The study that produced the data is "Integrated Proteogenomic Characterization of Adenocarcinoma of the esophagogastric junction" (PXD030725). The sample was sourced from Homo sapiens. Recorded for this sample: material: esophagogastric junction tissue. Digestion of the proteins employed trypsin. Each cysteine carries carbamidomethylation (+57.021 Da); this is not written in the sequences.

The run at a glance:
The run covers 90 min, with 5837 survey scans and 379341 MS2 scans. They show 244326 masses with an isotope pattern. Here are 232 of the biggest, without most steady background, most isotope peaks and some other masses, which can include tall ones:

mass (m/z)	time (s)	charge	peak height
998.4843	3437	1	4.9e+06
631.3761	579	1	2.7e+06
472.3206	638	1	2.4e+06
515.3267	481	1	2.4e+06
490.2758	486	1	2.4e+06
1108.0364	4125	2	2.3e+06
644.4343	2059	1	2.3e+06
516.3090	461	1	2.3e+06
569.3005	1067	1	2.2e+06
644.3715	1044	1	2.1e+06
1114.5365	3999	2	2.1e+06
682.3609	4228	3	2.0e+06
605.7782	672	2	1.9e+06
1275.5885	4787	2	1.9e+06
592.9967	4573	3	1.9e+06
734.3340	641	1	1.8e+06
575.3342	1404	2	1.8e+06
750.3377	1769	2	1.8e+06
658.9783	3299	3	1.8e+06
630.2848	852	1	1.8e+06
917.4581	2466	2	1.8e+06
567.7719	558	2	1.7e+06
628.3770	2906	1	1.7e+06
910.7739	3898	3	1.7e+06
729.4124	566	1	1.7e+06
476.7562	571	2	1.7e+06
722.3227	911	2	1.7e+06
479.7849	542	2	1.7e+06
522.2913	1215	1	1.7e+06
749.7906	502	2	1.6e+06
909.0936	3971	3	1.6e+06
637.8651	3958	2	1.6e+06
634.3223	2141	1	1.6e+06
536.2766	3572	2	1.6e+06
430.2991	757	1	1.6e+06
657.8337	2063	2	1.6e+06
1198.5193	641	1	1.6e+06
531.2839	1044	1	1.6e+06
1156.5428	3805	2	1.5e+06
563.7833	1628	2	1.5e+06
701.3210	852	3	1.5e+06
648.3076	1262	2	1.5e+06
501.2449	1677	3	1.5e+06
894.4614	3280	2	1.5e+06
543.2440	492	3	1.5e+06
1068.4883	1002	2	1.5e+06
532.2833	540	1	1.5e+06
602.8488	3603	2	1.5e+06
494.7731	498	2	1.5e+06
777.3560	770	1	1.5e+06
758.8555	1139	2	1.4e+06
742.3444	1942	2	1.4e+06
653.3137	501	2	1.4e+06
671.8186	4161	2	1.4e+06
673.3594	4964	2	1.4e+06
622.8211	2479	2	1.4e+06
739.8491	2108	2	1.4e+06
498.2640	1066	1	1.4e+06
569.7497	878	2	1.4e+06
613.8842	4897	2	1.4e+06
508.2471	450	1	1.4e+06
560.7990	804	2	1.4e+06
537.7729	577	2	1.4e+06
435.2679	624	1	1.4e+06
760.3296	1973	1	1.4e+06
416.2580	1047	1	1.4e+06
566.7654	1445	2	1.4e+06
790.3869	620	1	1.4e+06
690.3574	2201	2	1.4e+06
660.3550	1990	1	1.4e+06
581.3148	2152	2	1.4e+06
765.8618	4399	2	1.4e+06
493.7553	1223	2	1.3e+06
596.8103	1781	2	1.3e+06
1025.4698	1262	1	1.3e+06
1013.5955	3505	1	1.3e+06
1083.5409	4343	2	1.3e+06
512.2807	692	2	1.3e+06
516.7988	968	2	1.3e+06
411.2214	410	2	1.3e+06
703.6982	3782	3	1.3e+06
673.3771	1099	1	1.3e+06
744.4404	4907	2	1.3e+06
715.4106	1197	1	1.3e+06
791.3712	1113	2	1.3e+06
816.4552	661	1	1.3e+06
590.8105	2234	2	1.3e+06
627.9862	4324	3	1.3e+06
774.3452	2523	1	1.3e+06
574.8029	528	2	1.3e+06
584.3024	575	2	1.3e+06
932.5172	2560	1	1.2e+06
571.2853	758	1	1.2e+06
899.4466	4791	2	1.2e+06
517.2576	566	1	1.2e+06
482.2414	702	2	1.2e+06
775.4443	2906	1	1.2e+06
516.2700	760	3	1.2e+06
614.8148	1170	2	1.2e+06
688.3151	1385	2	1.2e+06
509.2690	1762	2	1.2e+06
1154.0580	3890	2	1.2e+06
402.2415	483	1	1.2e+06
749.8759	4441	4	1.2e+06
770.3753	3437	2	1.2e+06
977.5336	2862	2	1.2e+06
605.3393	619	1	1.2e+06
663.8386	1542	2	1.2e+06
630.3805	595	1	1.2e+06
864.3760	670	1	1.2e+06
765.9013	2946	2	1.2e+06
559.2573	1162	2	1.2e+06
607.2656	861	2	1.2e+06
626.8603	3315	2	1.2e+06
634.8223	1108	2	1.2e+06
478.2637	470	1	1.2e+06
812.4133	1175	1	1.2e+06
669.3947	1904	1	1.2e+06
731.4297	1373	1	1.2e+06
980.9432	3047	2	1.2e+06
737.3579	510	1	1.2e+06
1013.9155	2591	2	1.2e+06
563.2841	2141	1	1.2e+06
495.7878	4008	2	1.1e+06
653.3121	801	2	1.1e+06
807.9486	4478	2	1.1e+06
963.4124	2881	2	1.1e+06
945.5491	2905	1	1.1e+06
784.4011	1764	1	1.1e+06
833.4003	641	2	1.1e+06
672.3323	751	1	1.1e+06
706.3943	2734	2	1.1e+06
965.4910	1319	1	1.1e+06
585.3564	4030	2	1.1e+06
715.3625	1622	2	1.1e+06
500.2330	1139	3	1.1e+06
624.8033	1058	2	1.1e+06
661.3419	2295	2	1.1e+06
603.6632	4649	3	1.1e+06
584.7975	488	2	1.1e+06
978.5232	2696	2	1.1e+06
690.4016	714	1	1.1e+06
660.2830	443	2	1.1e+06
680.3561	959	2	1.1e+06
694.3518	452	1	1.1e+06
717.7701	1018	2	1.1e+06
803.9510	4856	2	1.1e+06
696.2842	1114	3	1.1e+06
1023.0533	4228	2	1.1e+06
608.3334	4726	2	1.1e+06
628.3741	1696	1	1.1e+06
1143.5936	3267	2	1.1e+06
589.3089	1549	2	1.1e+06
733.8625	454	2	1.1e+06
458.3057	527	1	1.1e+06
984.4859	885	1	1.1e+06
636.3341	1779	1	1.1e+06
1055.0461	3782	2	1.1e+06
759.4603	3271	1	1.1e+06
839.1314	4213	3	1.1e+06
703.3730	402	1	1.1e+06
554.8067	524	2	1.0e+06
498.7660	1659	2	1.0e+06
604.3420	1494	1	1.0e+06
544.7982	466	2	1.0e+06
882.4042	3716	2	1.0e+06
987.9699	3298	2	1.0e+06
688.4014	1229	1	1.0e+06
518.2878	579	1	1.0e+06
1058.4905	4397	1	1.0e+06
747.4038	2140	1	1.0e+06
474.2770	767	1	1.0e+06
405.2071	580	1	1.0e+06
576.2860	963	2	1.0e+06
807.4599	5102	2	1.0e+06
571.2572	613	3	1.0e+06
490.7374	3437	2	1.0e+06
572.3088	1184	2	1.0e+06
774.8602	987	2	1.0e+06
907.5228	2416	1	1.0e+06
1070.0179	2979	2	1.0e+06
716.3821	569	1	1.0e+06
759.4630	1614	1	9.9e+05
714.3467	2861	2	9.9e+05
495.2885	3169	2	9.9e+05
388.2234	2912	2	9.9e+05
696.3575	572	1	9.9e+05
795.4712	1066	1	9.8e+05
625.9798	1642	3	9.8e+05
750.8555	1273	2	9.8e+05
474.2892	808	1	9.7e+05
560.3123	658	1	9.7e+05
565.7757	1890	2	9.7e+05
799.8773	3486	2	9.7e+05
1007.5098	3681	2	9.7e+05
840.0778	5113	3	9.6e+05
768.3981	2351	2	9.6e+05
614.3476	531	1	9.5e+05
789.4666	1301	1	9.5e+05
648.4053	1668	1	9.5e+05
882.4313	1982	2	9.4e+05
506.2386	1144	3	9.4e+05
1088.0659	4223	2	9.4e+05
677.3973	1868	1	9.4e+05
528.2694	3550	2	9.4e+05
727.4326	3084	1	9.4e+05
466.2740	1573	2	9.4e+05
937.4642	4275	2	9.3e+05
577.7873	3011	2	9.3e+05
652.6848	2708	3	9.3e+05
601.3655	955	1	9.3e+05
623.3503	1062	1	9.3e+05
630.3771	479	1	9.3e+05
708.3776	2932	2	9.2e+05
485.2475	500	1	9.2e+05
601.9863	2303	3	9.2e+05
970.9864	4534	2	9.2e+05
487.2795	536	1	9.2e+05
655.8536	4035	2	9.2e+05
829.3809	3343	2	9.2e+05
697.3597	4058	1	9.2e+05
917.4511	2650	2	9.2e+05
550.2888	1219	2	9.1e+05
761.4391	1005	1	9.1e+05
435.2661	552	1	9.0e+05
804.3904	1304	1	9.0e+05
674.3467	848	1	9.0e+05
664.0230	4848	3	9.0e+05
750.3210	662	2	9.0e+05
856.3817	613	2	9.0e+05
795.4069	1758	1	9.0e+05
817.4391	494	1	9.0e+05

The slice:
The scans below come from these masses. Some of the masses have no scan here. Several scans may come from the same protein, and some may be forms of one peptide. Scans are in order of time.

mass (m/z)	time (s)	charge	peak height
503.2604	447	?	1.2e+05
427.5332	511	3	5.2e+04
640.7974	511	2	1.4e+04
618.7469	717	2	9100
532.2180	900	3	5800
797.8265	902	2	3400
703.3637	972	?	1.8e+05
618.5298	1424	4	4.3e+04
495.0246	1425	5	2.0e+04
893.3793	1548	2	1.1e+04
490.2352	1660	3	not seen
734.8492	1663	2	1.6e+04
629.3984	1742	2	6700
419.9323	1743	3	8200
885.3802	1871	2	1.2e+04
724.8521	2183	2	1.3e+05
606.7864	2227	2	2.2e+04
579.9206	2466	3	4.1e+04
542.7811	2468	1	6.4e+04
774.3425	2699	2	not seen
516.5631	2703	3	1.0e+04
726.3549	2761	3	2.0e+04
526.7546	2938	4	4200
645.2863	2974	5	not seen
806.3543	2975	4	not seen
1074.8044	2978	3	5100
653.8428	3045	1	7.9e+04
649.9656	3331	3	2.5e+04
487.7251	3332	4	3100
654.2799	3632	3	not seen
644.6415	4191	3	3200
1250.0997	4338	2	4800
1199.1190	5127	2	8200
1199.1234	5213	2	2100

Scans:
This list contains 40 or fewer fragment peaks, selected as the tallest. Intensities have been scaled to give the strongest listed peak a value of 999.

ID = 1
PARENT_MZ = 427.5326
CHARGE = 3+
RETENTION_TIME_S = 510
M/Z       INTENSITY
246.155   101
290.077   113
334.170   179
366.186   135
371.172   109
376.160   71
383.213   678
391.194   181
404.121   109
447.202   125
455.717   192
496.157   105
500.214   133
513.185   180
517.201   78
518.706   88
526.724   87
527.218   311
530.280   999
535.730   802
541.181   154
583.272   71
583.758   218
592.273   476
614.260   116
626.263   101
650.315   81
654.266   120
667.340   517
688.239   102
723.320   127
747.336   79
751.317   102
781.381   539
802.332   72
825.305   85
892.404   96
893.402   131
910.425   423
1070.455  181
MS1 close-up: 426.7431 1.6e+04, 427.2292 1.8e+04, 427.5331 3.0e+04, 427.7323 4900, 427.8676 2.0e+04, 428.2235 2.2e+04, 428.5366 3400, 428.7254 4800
Best hit: PLCENHFHAR
Assignment confidence: 99%
From: Transforming growth factor beta-1-induced transcript 1 protein (TGFB1I1, O43294)
Identified fragments:
246.155 y2
290.077 internal CE
334.170 y5++
366.186 y3-NH3
371.172 b3
376.160 b6++
383.213 y3
391.194 y6++
404.121 internal CEN
447.202 y7-NH3++
455.717 y7++
500.214 b4
517.201 internal LCEN
526.724 y8-H2O++
527.218 y8-NH3++
530.280 y4
535.730 y8++
541.181 internal CENH
583.272 y9-H2O++
583.758 y9-NH3++
592.273 y9++
614.260 b5
650.315 y5-NH3
667.340 y5
723.320 a6
751.317 b6
781.381 y6
892.404 y7-H2O
893.402 y7-NH3
910.425 y7
1070.455 y8

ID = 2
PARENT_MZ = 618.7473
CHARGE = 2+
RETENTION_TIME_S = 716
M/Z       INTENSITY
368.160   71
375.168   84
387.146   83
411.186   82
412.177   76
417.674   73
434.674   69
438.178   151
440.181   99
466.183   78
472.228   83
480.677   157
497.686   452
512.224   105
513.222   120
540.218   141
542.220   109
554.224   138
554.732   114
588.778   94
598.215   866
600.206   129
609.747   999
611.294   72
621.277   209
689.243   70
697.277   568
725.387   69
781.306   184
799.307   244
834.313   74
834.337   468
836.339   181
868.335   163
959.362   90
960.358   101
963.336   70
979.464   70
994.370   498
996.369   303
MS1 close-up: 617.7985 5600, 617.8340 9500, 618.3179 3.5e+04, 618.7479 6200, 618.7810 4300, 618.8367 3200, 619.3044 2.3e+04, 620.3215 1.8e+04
Best hit: ELCHVCCMK
Assignment confidence: 99%
From: Disintegrin and metalloproteinase domain-containing protein 10 (ADAM10, O14672)
Identified fragments:
375.168 a3
417.674 y6++
438.178 y3
497.686 y7++
512.224 a4
540.218 b4
554.224 y8++
598.215 y4
609.747 precursor-H2O++
621.277 b5-H2O
697.277 y5
781.306 b6-H2O
799.307 b6
834.337 y6
959.362 b7
960.358 b7 13C
994.370 y7

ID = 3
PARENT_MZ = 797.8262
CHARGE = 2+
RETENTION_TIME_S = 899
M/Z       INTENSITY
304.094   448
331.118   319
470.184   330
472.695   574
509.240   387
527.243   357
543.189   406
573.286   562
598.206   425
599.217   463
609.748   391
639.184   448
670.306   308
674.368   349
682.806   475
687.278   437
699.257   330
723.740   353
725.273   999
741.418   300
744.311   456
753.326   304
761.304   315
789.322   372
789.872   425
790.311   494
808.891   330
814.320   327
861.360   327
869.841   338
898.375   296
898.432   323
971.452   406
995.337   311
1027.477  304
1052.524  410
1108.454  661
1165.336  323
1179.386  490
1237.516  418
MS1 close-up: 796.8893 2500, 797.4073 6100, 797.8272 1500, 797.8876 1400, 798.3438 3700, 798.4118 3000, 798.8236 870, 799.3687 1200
Best hit: DDKELCHVCCMK
Assignment confidence: 90%
From: Disintegrin and metalloproteinase domain-containing protein 10 (ADAM10, O14672)
Identified fragments:
470.184 b4-H2O
598.206 y4
609.748 y9-H2O++
682.806 y10++
761.304 b6
789.322 precursor-NH3++
898.375 b7

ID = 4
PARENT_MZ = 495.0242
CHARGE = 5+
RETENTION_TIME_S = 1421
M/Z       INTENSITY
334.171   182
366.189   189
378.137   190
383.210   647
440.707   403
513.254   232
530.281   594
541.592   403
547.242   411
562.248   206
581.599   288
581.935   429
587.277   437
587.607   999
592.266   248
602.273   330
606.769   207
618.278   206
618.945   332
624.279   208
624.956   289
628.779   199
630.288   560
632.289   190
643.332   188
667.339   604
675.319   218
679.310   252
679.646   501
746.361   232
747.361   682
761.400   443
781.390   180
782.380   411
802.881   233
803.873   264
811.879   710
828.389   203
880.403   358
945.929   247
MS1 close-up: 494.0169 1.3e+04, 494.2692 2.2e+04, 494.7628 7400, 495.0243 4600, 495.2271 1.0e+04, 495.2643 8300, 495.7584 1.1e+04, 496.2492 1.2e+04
Compared with scan 1, this peptide measures about 1190.51 Da heavier. Shared peaks include that scan's y3, y4, y5, y5++, y6 and y9++.
Best hit: SGGSFFEHEGRPLCENHFHAR
Assignment confidence: 99%
From: Transforming growth factor beta-1-induced transcript 1 protein (TGFB1I1, O43294)
Identified fragments:
334.171 y5++
366.189 y3-NH3
383.210 y3
513.254 y4-NH3
530.281 y4
541.592 y13+++
587.277 y14+++
592.266 y9++
602.273 b16+++
630.288 y15+++
632.289 y10-NH3++
667.339 y5
679.310 y16+++
679.646 y16+++ 13C
747.361 y12++
781.390 y6
802.881 y13-H2O++
811.879 y13++
880.403 y14++

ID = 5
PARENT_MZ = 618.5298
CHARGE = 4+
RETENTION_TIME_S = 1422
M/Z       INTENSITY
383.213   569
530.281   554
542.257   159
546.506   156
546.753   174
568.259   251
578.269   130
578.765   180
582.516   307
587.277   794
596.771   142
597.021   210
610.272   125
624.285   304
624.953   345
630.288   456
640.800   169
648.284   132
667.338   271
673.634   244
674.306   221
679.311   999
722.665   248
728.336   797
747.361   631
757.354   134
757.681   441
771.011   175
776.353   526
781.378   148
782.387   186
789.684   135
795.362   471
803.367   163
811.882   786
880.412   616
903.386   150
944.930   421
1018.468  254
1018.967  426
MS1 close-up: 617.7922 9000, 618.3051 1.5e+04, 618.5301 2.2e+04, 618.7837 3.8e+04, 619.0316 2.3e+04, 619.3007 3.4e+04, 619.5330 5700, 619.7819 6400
Same neutral mass as scan 4, at another charge and at about the same time. Recurring here: that scan's y5, y6, y12++, y13++, y14++, y14+++, y15+++ and y16+++.
Best hit: SGGSFFEHEGRPLCENHFHAR
Assignment confidence: 99%
From: Transforming growth factor beta-1-induced transcript 1 protein (TGFB1I1, O43294)
Identified fragments:
383.213 y3
530.281 y4
568.259 y18++++
582.516 y19++++
587.277 y14+++
596.771 y20++++
597.021 y20++++ 13C
630.288 y15+++
640.800 y10++
667.338 y5
679.311 y16+++
728.336 y17+++
747.361 y12++
757.354 y18+++
776.353 y19+++
781.378 y6
795.362 y20+++
803.367 y13-NH3++
811.882 y13++
880.412 y14++
944.930 y15++
1018.468 y16++
1018.967 y16++ 13C

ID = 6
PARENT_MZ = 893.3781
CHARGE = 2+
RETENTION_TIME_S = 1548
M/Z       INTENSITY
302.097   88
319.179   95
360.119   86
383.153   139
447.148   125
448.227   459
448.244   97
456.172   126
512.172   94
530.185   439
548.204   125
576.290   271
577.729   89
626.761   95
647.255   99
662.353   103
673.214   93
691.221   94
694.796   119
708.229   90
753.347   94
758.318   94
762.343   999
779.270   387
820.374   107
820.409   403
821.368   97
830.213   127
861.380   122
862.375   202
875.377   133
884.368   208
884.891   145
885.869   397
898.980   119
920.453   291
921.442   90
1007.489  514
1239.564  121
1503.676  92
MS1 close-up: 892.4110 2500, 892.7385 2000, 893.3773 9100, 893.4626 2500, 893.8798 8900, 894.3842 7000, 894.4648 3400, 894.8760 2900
Best hit: M(ox)DPSTCASTGSVQWSR
Assignment confidence: 99%
From: Disintegrin and metalloproteinase domain-containing protein 10 (ADAM10, O14672)
Identified fragments:
360.119 b3
383.153 b4-CH4SO
447.148 b4
448.227 y3
530.185 b5-H2O
548.204 b5
576.290 y4
708.229 b6
753.347 y14-H2O++
762.343 y14++
779.270 b7
861.380 precursor-CH4SO++
884.368 precursor-H2O++
920.453 y8
1007.489 y9

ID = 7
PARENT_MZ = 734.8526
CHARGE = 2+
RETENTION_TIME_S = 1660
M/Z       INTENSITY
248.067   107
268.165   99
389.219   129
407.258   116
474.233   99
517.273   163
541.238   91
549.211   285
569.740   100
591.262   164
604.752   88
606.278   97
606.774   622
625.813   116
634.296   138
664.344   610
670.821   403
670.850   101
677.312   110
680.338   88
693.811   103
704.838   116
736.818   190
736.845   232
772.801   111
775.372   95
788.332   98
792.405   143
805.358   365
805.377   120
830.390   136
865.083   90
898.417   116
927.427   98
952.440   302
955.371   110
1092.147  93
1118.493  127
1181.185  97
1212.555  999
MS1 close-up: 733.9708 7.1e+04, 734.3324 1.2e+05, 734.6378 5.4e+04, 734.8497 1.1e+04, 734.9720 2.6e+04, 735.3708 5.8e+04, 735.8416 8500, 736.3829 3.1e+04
Best hit: AGKPYCQPCFLK
Assignment confidence: 99%
From: Transforming growth factor beta-1-induced transcript 1 protein (TGFB1I1, O43294)
Identified fragments:
407.258 y3
517.273 b5
549.211 internal PYCQ
606.774 y9++
664.344 y5
670.821 y10++
677.312 b6
775.372 y6-NH3
788.332 b7-NH3
792.405 y6
805.358 b7
952.440 y7
1212.555 y9

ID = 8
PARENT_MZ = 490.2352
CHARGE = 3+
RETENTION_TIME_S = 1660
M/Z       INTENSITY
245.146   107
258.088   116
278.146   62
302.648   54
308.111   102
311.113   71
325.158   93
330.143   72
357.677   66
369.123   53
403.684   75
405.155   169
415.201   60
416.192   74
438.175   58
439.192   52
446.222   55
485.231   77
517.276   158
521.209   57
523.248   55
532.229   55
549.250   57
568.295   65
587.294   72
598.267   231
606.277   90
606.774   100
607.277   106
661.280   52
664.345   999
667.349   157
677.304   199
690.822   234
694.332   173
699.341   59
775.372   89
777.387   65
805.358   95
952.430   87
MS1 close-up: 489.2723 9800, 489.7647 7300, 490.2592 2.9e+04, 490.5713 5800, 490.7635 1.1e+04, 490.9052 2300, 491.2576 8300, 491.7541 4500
The same neutral mass as scan 7, in a different charge state and at about the same time. Recurring here: scan 7's b5, b6, b7, y5, y7 and y9++.
Best hit: AGKPYCQPCFLK
Assignment confidence: 90%
From: Transforming growth factor beta-1-induced transcript 1 protein (TGFB1I1, O43294)
Identified fragments:
258.088 internal PC
405.155 internal PCF
517.276 b5
598.267 y9-NH3++
606.774 y9++
607.277 y9++ 13C
664.345 y5
677.304 b6
690.822 y11-NH3++
699.341 y11++
775.372 y6-NH3
805.358 b7
952.430 y7

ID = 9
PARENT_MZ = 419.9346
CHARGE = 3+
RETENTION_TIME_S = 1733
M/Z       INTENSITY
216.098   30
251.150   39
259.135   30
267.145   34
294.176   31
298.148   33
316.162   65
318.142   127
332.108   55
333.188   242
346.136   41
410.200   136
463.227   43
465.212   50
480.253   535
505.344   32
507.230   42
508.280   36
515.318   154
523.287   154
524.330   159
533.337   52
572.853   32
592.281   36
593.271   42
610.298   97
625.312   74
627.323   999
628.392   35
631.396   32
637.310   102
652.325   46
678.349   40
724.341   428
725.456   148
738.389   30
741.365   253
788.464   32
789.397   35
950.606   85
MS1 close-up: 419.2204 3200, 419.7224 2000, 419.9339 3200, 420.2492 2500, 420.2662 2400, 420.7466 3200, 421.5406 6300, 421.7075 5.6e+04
Best hit: LPPPKPLPGTLK
Assignment confidence: 90%
From: Disintegrin and metalloproteinase domain-containing protein 10 (ADAM10, O14672)
Identified fragments:
505.344 a5
515.318 y5
524.330 y10++
533.337 b5
572.853 y11++
628.392 y6
725.456 y7
950.606 y9

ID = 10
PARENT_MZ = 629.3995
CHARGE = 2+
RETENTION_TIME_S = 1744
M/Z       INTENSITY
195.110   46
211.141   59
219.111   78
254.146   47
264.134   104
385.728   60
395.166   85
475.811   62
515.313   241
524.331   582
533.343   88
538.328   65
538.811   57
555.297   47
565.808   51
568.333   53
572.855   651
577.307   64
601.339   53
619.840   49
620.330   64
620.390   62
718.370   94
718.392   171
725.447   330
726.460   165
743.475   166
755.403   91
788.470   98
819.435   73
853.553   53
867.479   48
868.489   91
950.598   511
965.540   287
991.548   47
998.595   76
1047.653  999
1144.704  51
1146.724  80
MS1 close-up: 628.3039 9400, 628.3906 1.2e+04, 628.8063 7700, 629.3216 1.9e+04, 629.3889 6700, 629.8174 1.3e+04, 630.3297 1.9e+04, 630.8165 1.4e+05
The same neutral mass as scan 9, at another charge and at about the same time. The peaks in common include that scan's b5, y5, y7, y9, y10++ and y11++.
Best hit: LPPPKPLPGTLK
Assignment confidence: 99%
From: Disintegrin and metalloproteinase domain-containing protein 10 (ADAM10, O14672)
Identified fragments:
195.110 internal PP
211.141 b2
475.811 y9++
515.313 y5
524.331 y10++
533.343 b5
572.855 y11++
620.390 precursor-H2O++
725.447 y7
726.460 b7-NH3
743.475 b7
853.553 y8
950.598 y9
998.595 b10
1047.653 y10
1144.704 y11

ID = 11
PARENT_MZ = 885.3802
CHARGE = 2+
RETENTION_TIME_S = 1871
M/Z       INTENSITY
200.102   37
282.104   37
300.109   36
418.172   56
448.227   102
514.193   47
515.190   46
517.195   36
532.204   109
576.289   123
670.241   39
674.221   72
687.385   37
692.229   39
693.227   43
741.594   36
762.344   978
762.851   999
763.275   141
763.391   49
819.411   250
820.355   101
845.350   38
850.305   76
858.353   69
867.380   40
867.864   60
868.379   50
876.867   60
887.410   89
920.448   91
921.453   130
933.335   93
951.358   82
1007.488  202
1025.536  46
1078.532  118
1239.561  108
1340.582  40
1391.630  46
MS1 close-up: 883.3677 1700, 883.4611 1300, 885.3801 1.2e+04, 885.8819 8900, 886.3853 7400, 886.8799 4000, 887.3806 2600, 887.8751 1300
Against scan 6, this peptide measures about 16.00 Da lighter. Recurring here: that scan's y3, y4, y8, y9 and y14++. Moved by the same mass: scan 6's b5 to 532.204, b6 to 692.229, b7 to 763.275.
Best hit: MDPSTCASTGSVQWSR
Assignment confidence: 99%
From: Disintegrin and metalloproteinase domain-containing protein 10 (ADAM10, O14672)
Identified fragments:
448.227 y3
514.193 b5-H2O
532.204 b5
576.289 y4
674.221 b6-H2O
692.229 b6
762.344 y14++
762.851 y14++ 13C
763.275 b7
819.411 y7
850.305 b8
876.867 precursor-NH3++
920.448 y8
933.335 b9-H2O
951.358 b9
1007.488 y9
1078.532 y10

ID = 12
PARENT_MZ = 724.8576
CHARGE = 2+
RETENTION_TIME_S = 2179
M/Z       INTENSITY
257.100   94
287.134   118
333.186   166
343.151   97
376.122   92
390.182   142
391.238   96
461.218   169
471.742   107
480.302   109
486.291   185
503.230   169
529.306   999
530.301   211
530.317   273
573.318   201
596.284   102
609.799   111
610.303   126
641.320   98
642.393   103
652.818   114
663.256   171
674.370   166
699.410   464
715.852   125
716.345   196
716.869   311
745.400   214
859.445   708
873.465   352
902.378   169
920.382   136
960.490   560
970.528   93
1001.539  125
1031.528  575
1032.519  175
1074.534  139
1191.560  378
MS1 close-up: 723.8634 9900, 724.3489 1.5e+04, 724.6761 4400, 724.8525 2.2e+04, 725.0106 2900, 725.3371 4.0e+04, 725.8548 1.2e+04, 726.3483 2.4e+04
Best hit: GSLCATCGLPVTGR
Assignment confidence: 99%
From: Transforming growth factor beta-1-induced transcript 1 protein (TGFB1I1, O43294)
Identified fragments:
333.186 y3
471.742 y9-H2O++
529.306 y5
596.284 y11++
642.393 y6
652.818 y12++
699.410 y7
715.852 precursor-H2O++
716.345 precursor-NH3++
859.445 y8
902.378 b9-H2O
920.382 b9
960.490 y9
1031.528 y10
1191.560 y11

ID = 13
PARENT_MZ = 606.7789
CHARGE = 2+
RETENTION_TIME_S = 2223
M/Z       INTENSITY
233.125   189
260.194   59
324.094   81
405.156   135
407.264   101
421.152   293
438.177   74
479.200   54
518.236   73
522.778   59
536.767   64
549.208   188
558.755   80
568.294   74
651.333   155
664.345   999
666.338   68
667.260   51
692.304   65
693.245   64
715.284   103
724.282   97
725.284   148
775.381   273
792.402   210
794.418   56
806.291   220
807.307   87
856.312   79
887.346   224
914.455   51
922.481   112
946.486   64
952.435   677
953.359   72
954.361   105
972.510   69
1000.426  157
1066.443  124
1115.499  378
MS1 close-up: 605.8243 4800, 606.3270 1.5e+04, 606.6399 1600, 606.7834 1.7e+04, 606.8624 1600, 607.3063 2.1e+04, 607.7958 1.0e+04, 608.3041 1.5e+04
Compared with scan 8, the neutral mass is about 256.14 Da lighter. Shared peaks include that scan's y5 and y7. Moved by the same mass: that scan's b7 to 549.208 (b4 here).
Best hit: PYCQPCFLK
Assignment confidence: 99%
From: Transforming growth factor beta-1-induced transcript 1 protein (TGFB1I1, O43294)
Identified fragments:
233.125 a2
260.194 y2
405.156 internal PCF
407.264 y3
421.152 b3
518.236 internal PCFL
549.208 b4
664.345 y5
775.381 y6-NH3
792.402 y6
806.291 b6
952.435 y7
953.359 b7
1066.443 b8
1115.499 y8

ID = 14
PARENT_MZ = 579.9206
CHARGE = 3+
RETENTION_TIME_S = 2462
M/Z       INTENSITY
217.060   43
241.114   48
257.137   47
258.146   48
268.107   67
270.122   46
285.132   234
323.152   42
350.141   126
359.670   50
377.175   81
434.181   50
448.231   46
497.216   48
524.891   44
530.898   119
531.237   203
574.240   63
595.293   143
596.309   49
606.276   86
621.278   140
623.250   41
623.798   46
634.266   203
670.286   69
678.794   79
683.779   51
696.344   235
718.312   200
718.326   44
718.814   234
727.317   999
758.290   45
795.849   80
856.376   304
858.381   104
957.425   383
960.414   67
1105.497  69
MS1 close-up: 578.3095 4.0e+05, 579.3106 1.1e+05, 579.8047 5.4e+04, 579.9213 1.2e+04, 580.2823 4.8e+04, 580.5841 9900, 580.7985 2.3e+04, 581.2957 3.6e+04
Best hit: FHPDHFTCTFCLR
Assignment confidence: 99%
From: Transforming growth factor beta-1-induced transcript 1 protein (TGFB1I1, O43294)
Identified fragments:
257.137 a2
285.132 b2
350.141 internal HPD
448.231 y3
497.216 b4
530.898 y12+++
531.237 y12+++ 13C
574.240 precursor-NH3+++
595.293 y4
606.276 a5
621.278 y9++
634.266 b5
670.286 y10-NH3++
678.794 y10++
696.344 y5
718.312 y11-H2O++
718.814 y11-NH3++
727.317 y11++
758.290 internal PDHFTC
795.849 y12++
856.376 y6
957.425 y7

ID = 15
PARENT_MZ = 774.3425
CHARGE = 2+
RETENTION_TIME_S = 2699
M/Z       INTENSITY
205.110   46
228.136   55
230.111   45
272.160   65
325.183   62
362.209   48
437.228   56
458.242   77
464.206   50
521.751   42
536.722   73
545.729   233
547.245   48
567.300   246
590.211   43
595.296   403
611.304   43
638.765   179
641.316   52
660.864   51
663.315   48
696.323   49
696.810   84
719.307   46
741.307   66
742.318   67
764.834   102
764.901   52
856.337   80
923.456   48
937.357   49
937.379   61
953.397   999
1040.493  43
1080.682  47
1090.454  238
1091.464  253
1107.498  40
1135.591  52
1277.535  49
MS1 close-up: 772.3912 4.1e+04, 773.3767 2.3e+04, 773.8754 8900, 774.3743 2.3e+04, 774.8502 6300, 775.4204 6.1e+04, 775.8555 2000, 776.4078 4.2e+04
Best hit: SALWHPDCFVCR
Assignment confidence: 90%
From: Transforming growth factor beta-1-induced transcript 1 protein (TGFB1I1, O43294)
Identified fragments:
272.160 b3
437.228 internal LWH
458.242 b4
536.722 y8-H2O++
545.729 y8++
567.300 a5
595.296 b5
638.765 y9++
741.307 y5
856.337 y6
953.397 y7
1090.454 y8
1091.464 y8 13C

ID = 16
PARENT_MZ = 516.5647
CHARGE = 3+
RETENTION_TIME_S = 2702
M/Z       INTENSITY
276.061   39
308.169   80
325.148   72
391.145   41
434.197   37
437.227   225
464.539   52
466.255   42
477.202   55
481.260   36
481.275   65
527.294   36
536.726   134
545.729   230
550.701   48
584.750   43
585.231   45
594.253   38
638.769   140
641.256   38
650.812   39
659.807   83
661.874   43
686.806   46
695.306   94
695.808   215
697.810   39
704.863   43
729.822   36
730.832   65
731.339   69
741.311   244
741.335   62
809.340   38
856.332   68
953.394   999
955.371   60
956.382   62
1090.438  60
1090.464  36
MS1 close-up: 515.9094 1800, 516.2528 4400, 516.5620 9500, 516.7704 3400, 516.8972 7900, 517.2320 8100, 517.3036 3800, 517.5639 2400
Same neutral mass as scan 15, in a different charge state and at about the same time. Recurring here: that scan's y5, y6, y7, y8, y8++ and y9++.
Best hit: SALWHPDCFVCR
Assignment confidence: 99%
From: Transforming growth factor beta-1-induced transcript 1 protein (TGFB1I1, O43294)
Identified fragments:
437.227 internal LWH
477.202 y7++
536.726 y8-H2O++
545.729 y8++
638.769 y9++
686.806 y10-NH3++
695.306 y10++
730.832 y11++
731.339 y11++ 13C
741.311 y5
856.332 y6
953.394 y7
1090.464 y8

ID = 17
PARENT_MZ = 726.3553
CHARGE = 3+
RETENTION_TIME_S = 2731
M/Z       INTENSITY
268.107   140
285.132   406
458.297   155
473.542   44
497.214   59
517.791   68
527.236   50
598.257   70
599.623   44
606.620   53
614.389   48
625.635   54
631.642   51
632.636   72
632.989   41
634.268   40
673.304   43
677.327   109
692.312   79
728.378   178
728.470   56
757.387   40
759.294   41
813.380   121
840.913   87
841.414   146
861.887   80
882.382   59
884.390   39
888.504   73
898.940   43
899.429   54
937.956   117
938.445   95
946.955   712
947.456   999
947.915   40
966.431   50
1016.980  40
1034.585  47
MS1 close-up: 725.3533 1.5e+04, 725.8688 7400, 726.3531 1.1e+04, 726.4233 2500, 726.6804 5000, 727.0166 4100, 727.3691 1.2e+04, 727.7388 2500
Compared with scan 14, the neutral mass is about 439.30 Da heavier. The peaks in common include that scan's b2, b4 and b5. Moved by the same mass, divided by the ion's charge: scan 14's y4 to 1034.585 (y8 here), y9++ to 840.913 (y13++ here), y11++ to 946.955 (y15++ here), y12+++ to 677.327 (y16+++ here).
Best hit: FHPDHFTCTFCLRPLTK
Assignment confidence: 90%
From: Transforming growth factor beta-1-induced transcript 1 protein (TGFB1I1, O43294)
Identified fragments:
285.132 b2
458.297 y4
497.214 b4
517.791 y8++
598.257 internal PDHFT
614.389 y5
631.642 y15+++
634.268 b5
677.327 y16+++
840.913 y13++
841.414 y13++ 13C
882.382 b7
937.956 y15-H2O++
938.445 y15-NH3++
946.955 y15++
947.456 y15++ 13C
1034.585 y8

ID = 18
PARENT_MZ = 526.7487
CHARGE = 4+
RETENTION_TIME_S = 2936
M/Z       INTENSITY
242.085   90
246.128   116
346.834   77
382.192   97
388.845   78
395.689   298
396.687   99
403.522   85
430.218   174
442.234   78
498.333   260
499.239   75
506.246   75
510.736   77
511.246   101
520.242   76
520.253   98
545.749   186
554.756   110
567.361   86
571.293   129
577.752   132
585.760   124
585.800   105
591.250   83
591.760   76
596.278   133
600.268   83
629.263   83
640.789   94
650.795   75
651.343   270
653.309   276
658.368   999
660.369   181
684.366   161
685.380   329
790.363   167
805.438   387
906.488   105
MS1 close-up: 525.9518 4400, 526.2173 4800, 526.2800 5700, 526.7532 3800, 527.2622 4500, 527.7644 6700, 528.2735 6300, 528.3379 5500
Best hit: RFHPDHFTCTFCLRPL
Assignment confidence: 90%
From: Transforming growth factor beta-1-induced transcript 1 protein (TGFB1I1, O43294)
Identified fragments:
346.834 b8+++
395.689 b6++
498.333 y4
510.736 b8-H2O++
591.250 b9-NH3++
653.309 b5
658.368 y5
790.363 b6
805.438 y6
906.488 y7

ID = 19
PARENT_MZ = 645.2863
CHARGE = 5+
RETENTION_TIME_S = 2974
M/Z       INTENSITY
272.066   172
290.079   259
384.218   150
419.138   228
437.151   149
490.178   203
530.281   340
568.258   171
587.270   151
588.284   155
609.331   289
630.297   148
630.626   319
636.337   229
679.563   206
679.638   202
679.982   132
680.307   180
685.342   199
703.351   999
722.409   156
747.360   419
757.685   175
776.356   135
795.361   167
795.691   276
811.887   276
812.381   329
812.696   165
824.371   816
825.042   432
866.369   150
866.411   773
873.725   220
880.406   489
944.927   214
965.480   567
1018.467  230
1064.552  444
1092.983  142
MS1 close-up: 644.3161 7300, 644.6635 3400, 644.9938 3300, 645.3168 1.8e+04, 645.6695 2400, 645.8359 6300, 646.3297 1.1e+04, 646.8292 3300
Against scan 5, this peptide measures about 751.31 Da heavier. The peaks in common include scan 5's y13++, y14++, y14+++, y15++, y15+++, y16++, y19+++ and y20+++.
Best hit: ECFAPFSGGSFFEHEGRPLCENHFHAR
Assignment confidence: 90%
From: Transforming growth factor beta-1-induced transcript 1 protein (TGFB1I1, O43294)
Identified fragments:
272.066 b2-H2O
290.079 b2
419.138 b3-H2O
437.151 b3
490.178 b4-H2O
530.281 y4
587.270 y14+++
630.297 y15+++
630.626 y15+++ 13C
747.360 y12++
776.356 y19+++
795.361 y20+++
795.691 y20+++ 13C
811.887 y13++
824.371 y21+++
880.406 y14++
944.927 y15++
1018.467 y16++

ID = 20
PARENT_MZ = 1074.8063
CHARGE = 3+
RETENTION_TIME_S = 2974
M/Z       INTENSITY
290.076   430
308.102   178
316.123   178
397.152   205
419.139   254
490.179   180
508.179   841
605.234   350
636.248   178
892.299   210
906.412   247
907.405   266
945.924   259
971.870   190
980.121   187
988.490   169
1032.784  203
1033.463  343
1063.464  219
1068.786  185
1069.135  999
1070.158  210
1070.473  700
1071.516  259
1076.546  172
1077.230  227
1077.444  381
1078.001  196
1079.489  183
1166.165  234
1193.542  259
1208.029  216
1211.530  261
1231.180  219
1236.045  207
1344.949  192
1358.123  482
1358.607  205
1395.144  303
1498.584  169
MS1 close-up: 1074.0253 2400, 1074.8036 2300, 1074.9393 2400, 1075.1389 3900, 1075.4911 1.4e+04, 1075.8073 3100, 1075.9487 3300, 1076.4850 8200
Best hit: ECFAPFSGGSFFEHEGRPLCENHFHAR
Assignment confidence: 60%
Lower-ranked matches: other (40%)
From: Transforming growth factor beta-1-induced transcript 1 protein (TGFB1I1, O43294), if the peptide is right
Identified fragments:
290.076 b2
308.102 internal CF
419.139 b3-H2O
490.179 b4-H2O
508.179 b4
605.234 b5
1068.786 precursor-H2O+++
1069.135 precursor-NH3+++
1070.473 y8
1236.045 y21++
1358.123 y23++

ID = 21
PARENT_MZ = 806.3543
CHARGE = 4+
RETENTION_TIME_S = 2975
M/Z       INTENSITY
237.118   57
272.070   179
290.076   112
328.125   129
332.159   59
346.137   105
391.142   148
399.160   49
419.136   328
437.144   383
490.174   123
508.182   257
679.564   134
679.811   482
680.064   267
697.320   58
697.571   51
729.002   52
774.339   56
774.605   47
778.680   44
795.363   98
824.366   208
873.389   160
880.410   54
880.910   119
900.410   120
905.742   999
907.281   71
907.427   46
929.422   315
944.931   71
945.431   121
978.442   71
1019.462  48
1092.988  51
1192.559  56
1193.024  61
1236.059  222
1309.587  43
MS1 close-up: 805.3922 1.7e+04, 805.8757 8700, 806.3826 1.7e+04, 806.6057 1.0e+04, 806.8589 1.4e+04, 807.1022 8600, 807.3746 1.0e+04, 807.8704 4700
The same neutral mass as scan 19, in a different charge state and at about the same time. Shared peaks include scan 19's b2, b3, y14++, y15++, y20+++ and y21+++.
Best hit: ECFAPFSGGSFFEHEGRPLCENHFHAR
Assignment confidence: 90%
From: Transforming growth factor beta-1-induced transcript 1 protein (TGFB1I1, O43294)
Identified fragments:
272.070 b2-H2O
290.076 b2
332.159 internal PFS
419.136 b3-H2O
437.144 b3
490.174 b4-H2O
508.182 b4
697.320 y24++++
697.571 y24++++ 13C
795.363 y20+++
824.366 y21+++
873.389 y22+++
880.410 y14++
905.742 y23+++
929.422 y24+++
944.931 y15++
945.431 y15++ 13C
978.442 y25+++
1236.059 y21++
1309.587 y22++

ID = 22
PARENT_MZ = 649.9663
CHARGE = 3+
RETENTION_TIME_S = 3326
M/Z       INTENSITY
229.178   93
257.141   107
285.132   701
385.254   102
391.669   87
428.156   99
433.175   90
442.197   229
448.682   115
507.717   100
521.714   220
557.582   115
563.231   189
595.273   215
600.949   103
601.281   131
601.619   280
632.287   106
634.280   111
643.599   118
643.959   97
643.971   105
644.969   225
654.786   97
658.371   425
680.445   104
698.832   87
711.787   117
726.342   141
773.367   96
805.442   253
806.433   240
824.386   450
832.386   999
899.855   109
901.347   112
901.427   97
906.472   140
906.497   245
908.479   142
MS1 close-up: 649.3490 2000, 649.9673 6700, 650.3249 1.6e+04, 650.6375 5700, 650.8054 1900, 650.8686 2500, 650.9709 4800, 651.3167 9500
Against scan 18, the neutral mass is about 156.09 Da lighter. Recurring here: scan 18's y5, y6 and y7. Moved by the same mass: that scan's b6 to 634.280 (b5 here).
Best hit: FHPDHFTCTFCLRPL
Assignment confidence: 99%
From: Transforming growth factor beta-1-induced transcript 1 protein (TGFB1I1, O43294)
Identified fragments:
257.141 a2
285.132 b2
385.254 y3
521.714 b8++
563.231 b9-H2O++
600.949 y14+++
601.281 y14+++ 13C
601.619 y14+++ 13C2
634.280 b5
643.971 precursor-H2O+++
658.371 y5
726.342 y11++
805.442 y6
832.386 y13++
906.497 y7

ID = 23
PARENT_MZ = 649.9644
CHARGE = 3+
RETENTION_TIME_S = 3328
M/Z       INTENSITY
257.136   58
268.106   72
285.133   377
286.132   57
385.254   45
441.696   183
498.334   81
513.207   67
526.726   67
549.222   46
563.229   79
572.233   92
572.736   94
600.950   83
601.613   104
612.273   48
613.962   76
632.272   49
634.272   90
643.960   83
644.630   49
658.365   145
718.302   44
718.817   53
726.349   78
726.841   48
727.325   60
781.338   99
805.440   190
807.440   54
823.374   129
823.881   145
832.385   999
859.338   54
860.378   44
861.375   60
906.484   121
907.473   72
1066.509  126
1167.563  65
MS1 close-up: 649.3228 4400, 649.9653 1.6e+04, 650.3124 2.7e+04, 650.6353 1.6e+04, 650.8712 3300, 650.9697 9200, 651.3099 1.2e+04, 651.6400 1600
Same precursor as scan 22 and at about the same time. The peaks in common include scan 22's b5, y3, y5, y6, y7, y11++, y13++ and y14+++.
Best hit: FHPDHFTCTFCLRPL
Assignment confidence: 99%
From: Transforming growth factor beta-1-induced transcript 1 protein (TGFB1I1, O43294)
Identified fragments:
257.136 a2
285.133 b2
385.254 y3
441.696 b7++
498.334 y4
563.229 b9-H2O++
572.233 b9++
572.736 b9++ 13C
600.950 y14+++
634.272 b5
643.960 precursor-H2O+++
658.365 y5
726.349 y11++
781.338 b6
805.440 y6
823.374 y13-H2O++
823.881 y13-NH3++
832.385 y13++
860.378 b13++
906.484 y7
1066.509 y8
1167.563 y9

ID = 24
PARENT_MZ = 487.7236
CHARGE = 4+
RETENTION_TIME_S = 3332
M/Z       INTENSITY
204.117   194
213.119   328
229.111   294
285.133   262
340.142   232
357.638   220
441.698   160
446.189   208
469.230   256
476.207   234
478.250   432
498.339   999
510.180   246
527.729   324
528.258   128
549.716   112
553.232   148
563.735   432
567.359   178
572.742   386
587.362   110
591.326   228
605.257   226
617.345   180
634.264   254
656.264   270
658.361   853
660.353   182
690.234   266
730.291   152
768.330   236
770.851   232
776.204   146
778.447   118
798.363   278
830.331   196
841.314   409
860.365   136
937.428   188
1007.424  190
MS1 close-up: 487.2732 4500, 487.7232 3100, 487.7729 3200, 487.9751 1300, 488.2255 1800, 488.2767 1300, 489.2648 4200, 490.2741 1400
Same neutral mass as scan 23, in a different charge state and at about the same time. The peaks in common include scan 23's b2, b5, b7++, b13++, y4 and y5.
Best hit: FHPDHFTCTFCLRPL
Assignment confidence: 85%
Lower-ranked matches: other (15%)
From: Transforming growth factor beta-1-induced transcript 1 protein (TGFB1I1, O43294)
Identified fragments:
285.133 b2
441.698 b7++
498.339 y4
634.264 b5
658.361 y5
860.365 b13++

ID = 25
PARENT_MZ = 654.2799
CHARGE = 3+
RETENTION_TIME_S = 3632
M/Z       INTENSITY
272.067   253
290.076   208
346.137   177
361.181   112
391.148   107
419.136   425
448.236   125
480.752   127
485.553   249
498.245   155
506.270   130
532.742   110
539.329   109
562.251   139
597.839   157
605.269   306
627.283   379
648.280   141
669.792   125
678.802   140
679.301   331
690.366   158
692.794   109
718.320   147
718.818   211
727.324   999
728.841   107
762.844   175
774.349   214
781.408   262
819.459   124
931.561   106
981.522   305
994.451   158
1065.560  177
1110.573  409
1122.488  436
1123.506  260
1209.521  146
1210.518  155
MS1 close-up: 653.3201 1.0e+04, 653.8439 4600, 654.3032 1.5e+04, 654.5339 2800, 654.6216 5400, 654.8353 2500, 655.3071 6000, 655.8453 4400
Against scan 21, the neutral mass is about 1261.57 Da lighter. Shared peaks include that scan's b2. Shifted by that mass, divided by the ion's charge: scan 21's y21++ to 605.269 (y11++ here), y22++ to 678.802 (y12++ here).
Best hit: ECFAPFSGGSFFEHEGR
Assignment confidence: 99%
From: Transforming growth factor beta-1-induced transcript 1 protein (TGFB1I1, O43294)
Identified fragments:
272.067 b2-H2O
290.076 b2
361.181 y3
419.136 b3-H2O
498.245 y4
605.269 y11++
627.283 y5
648.280 precursor-H2O+++
669.792 y12-H2O++
678.802 y12++
718.320 y13-H2O++
718.818 y13-NH3++
727.324 y13++
762.844 y14++
774.349 y6
1122.488 y10
1209.521 y11
1210.518 y11 13C

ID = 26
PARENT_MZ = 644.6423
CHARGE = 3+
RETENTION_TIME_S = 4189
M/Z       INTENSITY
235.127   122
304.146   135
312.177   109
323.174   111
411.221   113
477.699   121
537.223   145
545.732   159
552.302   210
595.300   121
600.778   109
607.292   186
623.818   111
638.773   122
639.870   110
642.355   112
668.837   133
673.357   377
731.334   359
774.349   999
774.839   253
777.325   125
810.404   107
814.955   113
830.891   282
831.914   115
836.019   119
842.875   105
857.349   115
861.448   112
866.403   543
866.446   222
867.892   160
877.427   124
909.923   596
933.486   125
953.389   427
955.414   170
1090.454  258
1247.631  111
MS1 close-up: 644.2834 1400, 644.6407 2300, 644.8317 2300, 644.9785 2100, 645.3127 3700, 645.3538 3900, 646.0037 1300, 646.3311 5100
Against scan 16, this peptide measures about 384.23 Da heavier. Shared peaks include scan 16's y7, y8, y8++ and y9++.
Best hit: ISALSALWHPDCFVCR
Assignment confidence: 90%
From: Transforming growth factor beta-1-induced transcript 1 protein (TGFB1I1, O43294)
Identified fragments:
537.223 y8-NH3++
545.732 y8++
638.773 y9++
774.349 y12++
830.891 y13++
866.403 y14++
909.923 y15++
953.389 y7
1090.454 y8

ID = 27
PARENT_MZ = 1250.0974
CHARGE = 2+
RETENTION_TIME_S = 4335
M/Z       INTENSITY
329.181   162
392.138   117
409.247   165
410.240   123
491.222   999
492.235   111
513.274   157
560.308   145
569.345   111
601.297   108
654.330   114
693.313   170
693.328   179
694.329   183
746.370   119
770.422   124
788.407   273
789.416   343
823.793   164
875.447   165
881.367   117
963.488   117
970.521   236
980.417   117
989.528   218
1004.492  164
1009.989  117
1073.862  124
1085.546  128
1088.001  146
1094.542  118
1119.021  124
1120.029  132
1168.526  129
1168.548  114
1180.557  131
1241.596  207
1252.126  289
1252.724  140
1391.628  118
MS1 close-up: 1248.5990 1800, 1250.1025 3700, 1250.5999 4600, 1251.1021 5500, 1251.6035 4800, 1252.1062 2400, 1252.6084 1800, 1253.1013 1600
Best hit: LFEAVDLSIDESSLTGETTPCSK
Assignment confidence: 90%
From: Calcium-transporting ATPase type 2C member 1 (ATP2C1, P98194)
Identified fragments:
491.222 y4
560.308 b5
693.328 y6
770.422 b7-H2O
788.407 b7
875.447 b8
970.521 b9-H2O
980.417 y9
1085.546 b10-H2O
1120.029 y21++
1180.557 y11
1241.596 precursor-NH3++

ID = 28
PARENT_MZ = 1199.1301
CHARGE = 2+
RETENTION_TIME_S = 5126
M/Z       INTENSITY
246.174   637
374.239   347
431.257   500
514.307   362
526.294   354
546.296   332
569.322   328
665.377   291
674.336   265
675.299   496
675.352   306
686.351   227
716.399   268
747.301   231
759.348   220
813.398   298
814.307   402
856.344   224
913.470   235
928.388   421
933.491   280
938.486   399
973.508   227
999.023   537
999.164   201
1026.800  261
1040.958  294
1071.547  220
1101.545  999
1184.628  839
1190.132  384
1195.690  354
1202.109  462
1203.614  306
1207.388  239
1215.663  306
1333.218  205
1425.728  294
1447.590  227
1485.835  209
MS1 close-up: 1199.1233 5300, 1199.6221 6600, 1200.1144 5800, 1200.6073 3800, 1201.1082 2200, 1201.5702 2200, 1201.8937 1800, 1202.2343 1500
Best hit: ASELPVSEVASILQADLQN(deam)GLNK
Assignment confidence: 55%
Lower-ranked matches: other (45%)
From: Calcium-transporting ATPase type 2C member 1 (ATP2C1, P98194), if the peptide is right
Identified fragments:
374.239 y3
431.257 y4
546.296 y5
674.336 y6
813.398 b8
973.508 y9
999.023 y19++
1101.545 y10
1190.132 precursor-H2O++

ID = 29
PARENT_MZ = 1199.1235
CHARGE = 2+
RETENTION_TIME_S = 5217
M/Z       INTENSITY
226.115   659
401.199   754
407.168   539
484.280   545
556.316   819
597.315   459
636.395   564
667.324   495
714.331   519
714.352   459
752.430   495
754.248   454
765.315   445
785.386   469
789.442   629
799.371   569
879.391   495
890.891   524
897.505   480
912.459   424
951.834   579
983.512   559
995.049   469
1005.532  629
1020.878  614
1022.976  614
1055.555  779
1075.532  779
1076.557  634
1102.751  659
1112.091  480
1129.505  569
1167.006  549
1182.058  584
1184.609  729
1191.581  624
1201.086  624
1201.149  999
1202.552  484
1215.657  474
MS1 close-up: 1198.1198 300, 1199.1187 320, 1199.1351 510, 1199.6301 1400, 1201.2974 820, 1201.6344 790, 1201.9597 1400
Best hit: not identified

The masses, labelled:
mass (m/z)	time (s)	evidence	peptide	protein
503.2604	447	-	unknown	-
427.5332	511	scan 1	PLCENHFHAR	TGFB1I1
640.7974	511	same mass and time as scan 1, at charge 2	PLCENHFHAR	TGFB1I1
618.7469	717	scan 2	ELCHVCCMK	ADAM10
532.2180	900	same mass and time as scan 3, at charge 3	DDKELCHVCCMK	ADAM10
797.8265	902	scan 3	DDKELCHVCCMK	ADAM10
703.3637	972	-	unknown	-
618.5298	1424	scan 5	SGGSFFEHEGRPLCENHFHAR	TGFB1I1
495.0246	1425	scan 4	SGGSFFEHEGRPLCENHFHAR	TGFB1I1
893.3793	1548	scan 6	M(ox)DPSTCASTGSVQWSR	ADAM10
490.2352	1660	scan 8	AGKPYCQPCFLK	TGFB1I1
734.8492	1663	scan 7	AGKPYCQPCFLK	TGFB1I1
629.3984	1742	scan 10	LPPPKPLPGTLK	ADAM10
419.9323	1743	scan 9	LPPPKPLPGTLK	ADAM10
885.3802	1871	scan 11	MDPSTCASTGSVQWSR	ADAM10
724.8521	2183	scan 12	GSLCATCGLPVTGR	TGFB1I1
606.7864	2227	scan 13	PYCQPCFLK	TGFB1I1
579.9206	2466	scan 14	FHPDHFTCTFCLR	TGFB1I1
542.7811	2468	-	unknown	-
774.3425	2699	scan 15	SALWHPDCFVCR	TGFB1I1
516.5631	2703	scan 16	SALWHPDCFVCR	TGFB1I1
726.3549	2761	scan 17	FHPDHFTCTFCLRPLTK	TGFB1I1
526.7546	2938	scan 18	RFHPDHFTCTFCLRPL	TGFB1I1
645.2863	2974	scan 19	ECFAPFSGGSFFEHEGRPLCENHFHAR	TGFB1I1
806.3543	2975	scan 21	ECFAPFSGGSFFEHEGRPLCENHFHAR	TGFB1I1
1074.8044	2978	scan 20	ECFAPFSGGSFFEHEGRPLCENHFHAR (uncertain)	TGFB1I1, if the peptide is right
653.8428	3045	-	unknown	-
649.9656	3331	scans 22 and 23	FHPDHFTCTFCLRPL	TGFB1I1
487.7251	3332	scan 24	FHPDHFTCTFCLRPL	TGFB1I1
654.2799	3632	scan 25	ECFAPFSGGSFFEHEGR	TGFB1I1
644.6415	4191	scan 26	ISALSALWHPDCFVCR	TGFB1I1
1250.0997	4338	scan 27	LFEAVDLSIDESSLTGETTPCSK	ATP2C1
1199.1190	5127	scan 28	ASELPVSEVASILQADLQN(deam)GLNK (uncertain)	ATP2C1, if the peptide is right
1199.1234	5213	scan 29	unknown	-

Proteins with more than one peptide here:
- Scans 1, 4, 5, 7, 8, 12, 13, 14, 15, 16, 17, 18, 19, 21, 22, 23, 24, 25 and 26: 13 peptides of Transforming growth factor beta-1-induced transcript 1 protein (TGFB1I1, O43294). These scans cover residues 358-400, 402-415, 423-440 and 447-458 of its 461 residues. Scan 20 may belong here too.
- Scans 2, 3, 6, 9, 10 and 11: 4 peptides of Disintegrin and metalloproteinase domain-containing protein 10 (ADAM10, O14672). These scans cover residues 589-600, 602-617 and 710-721 of its 748 residues.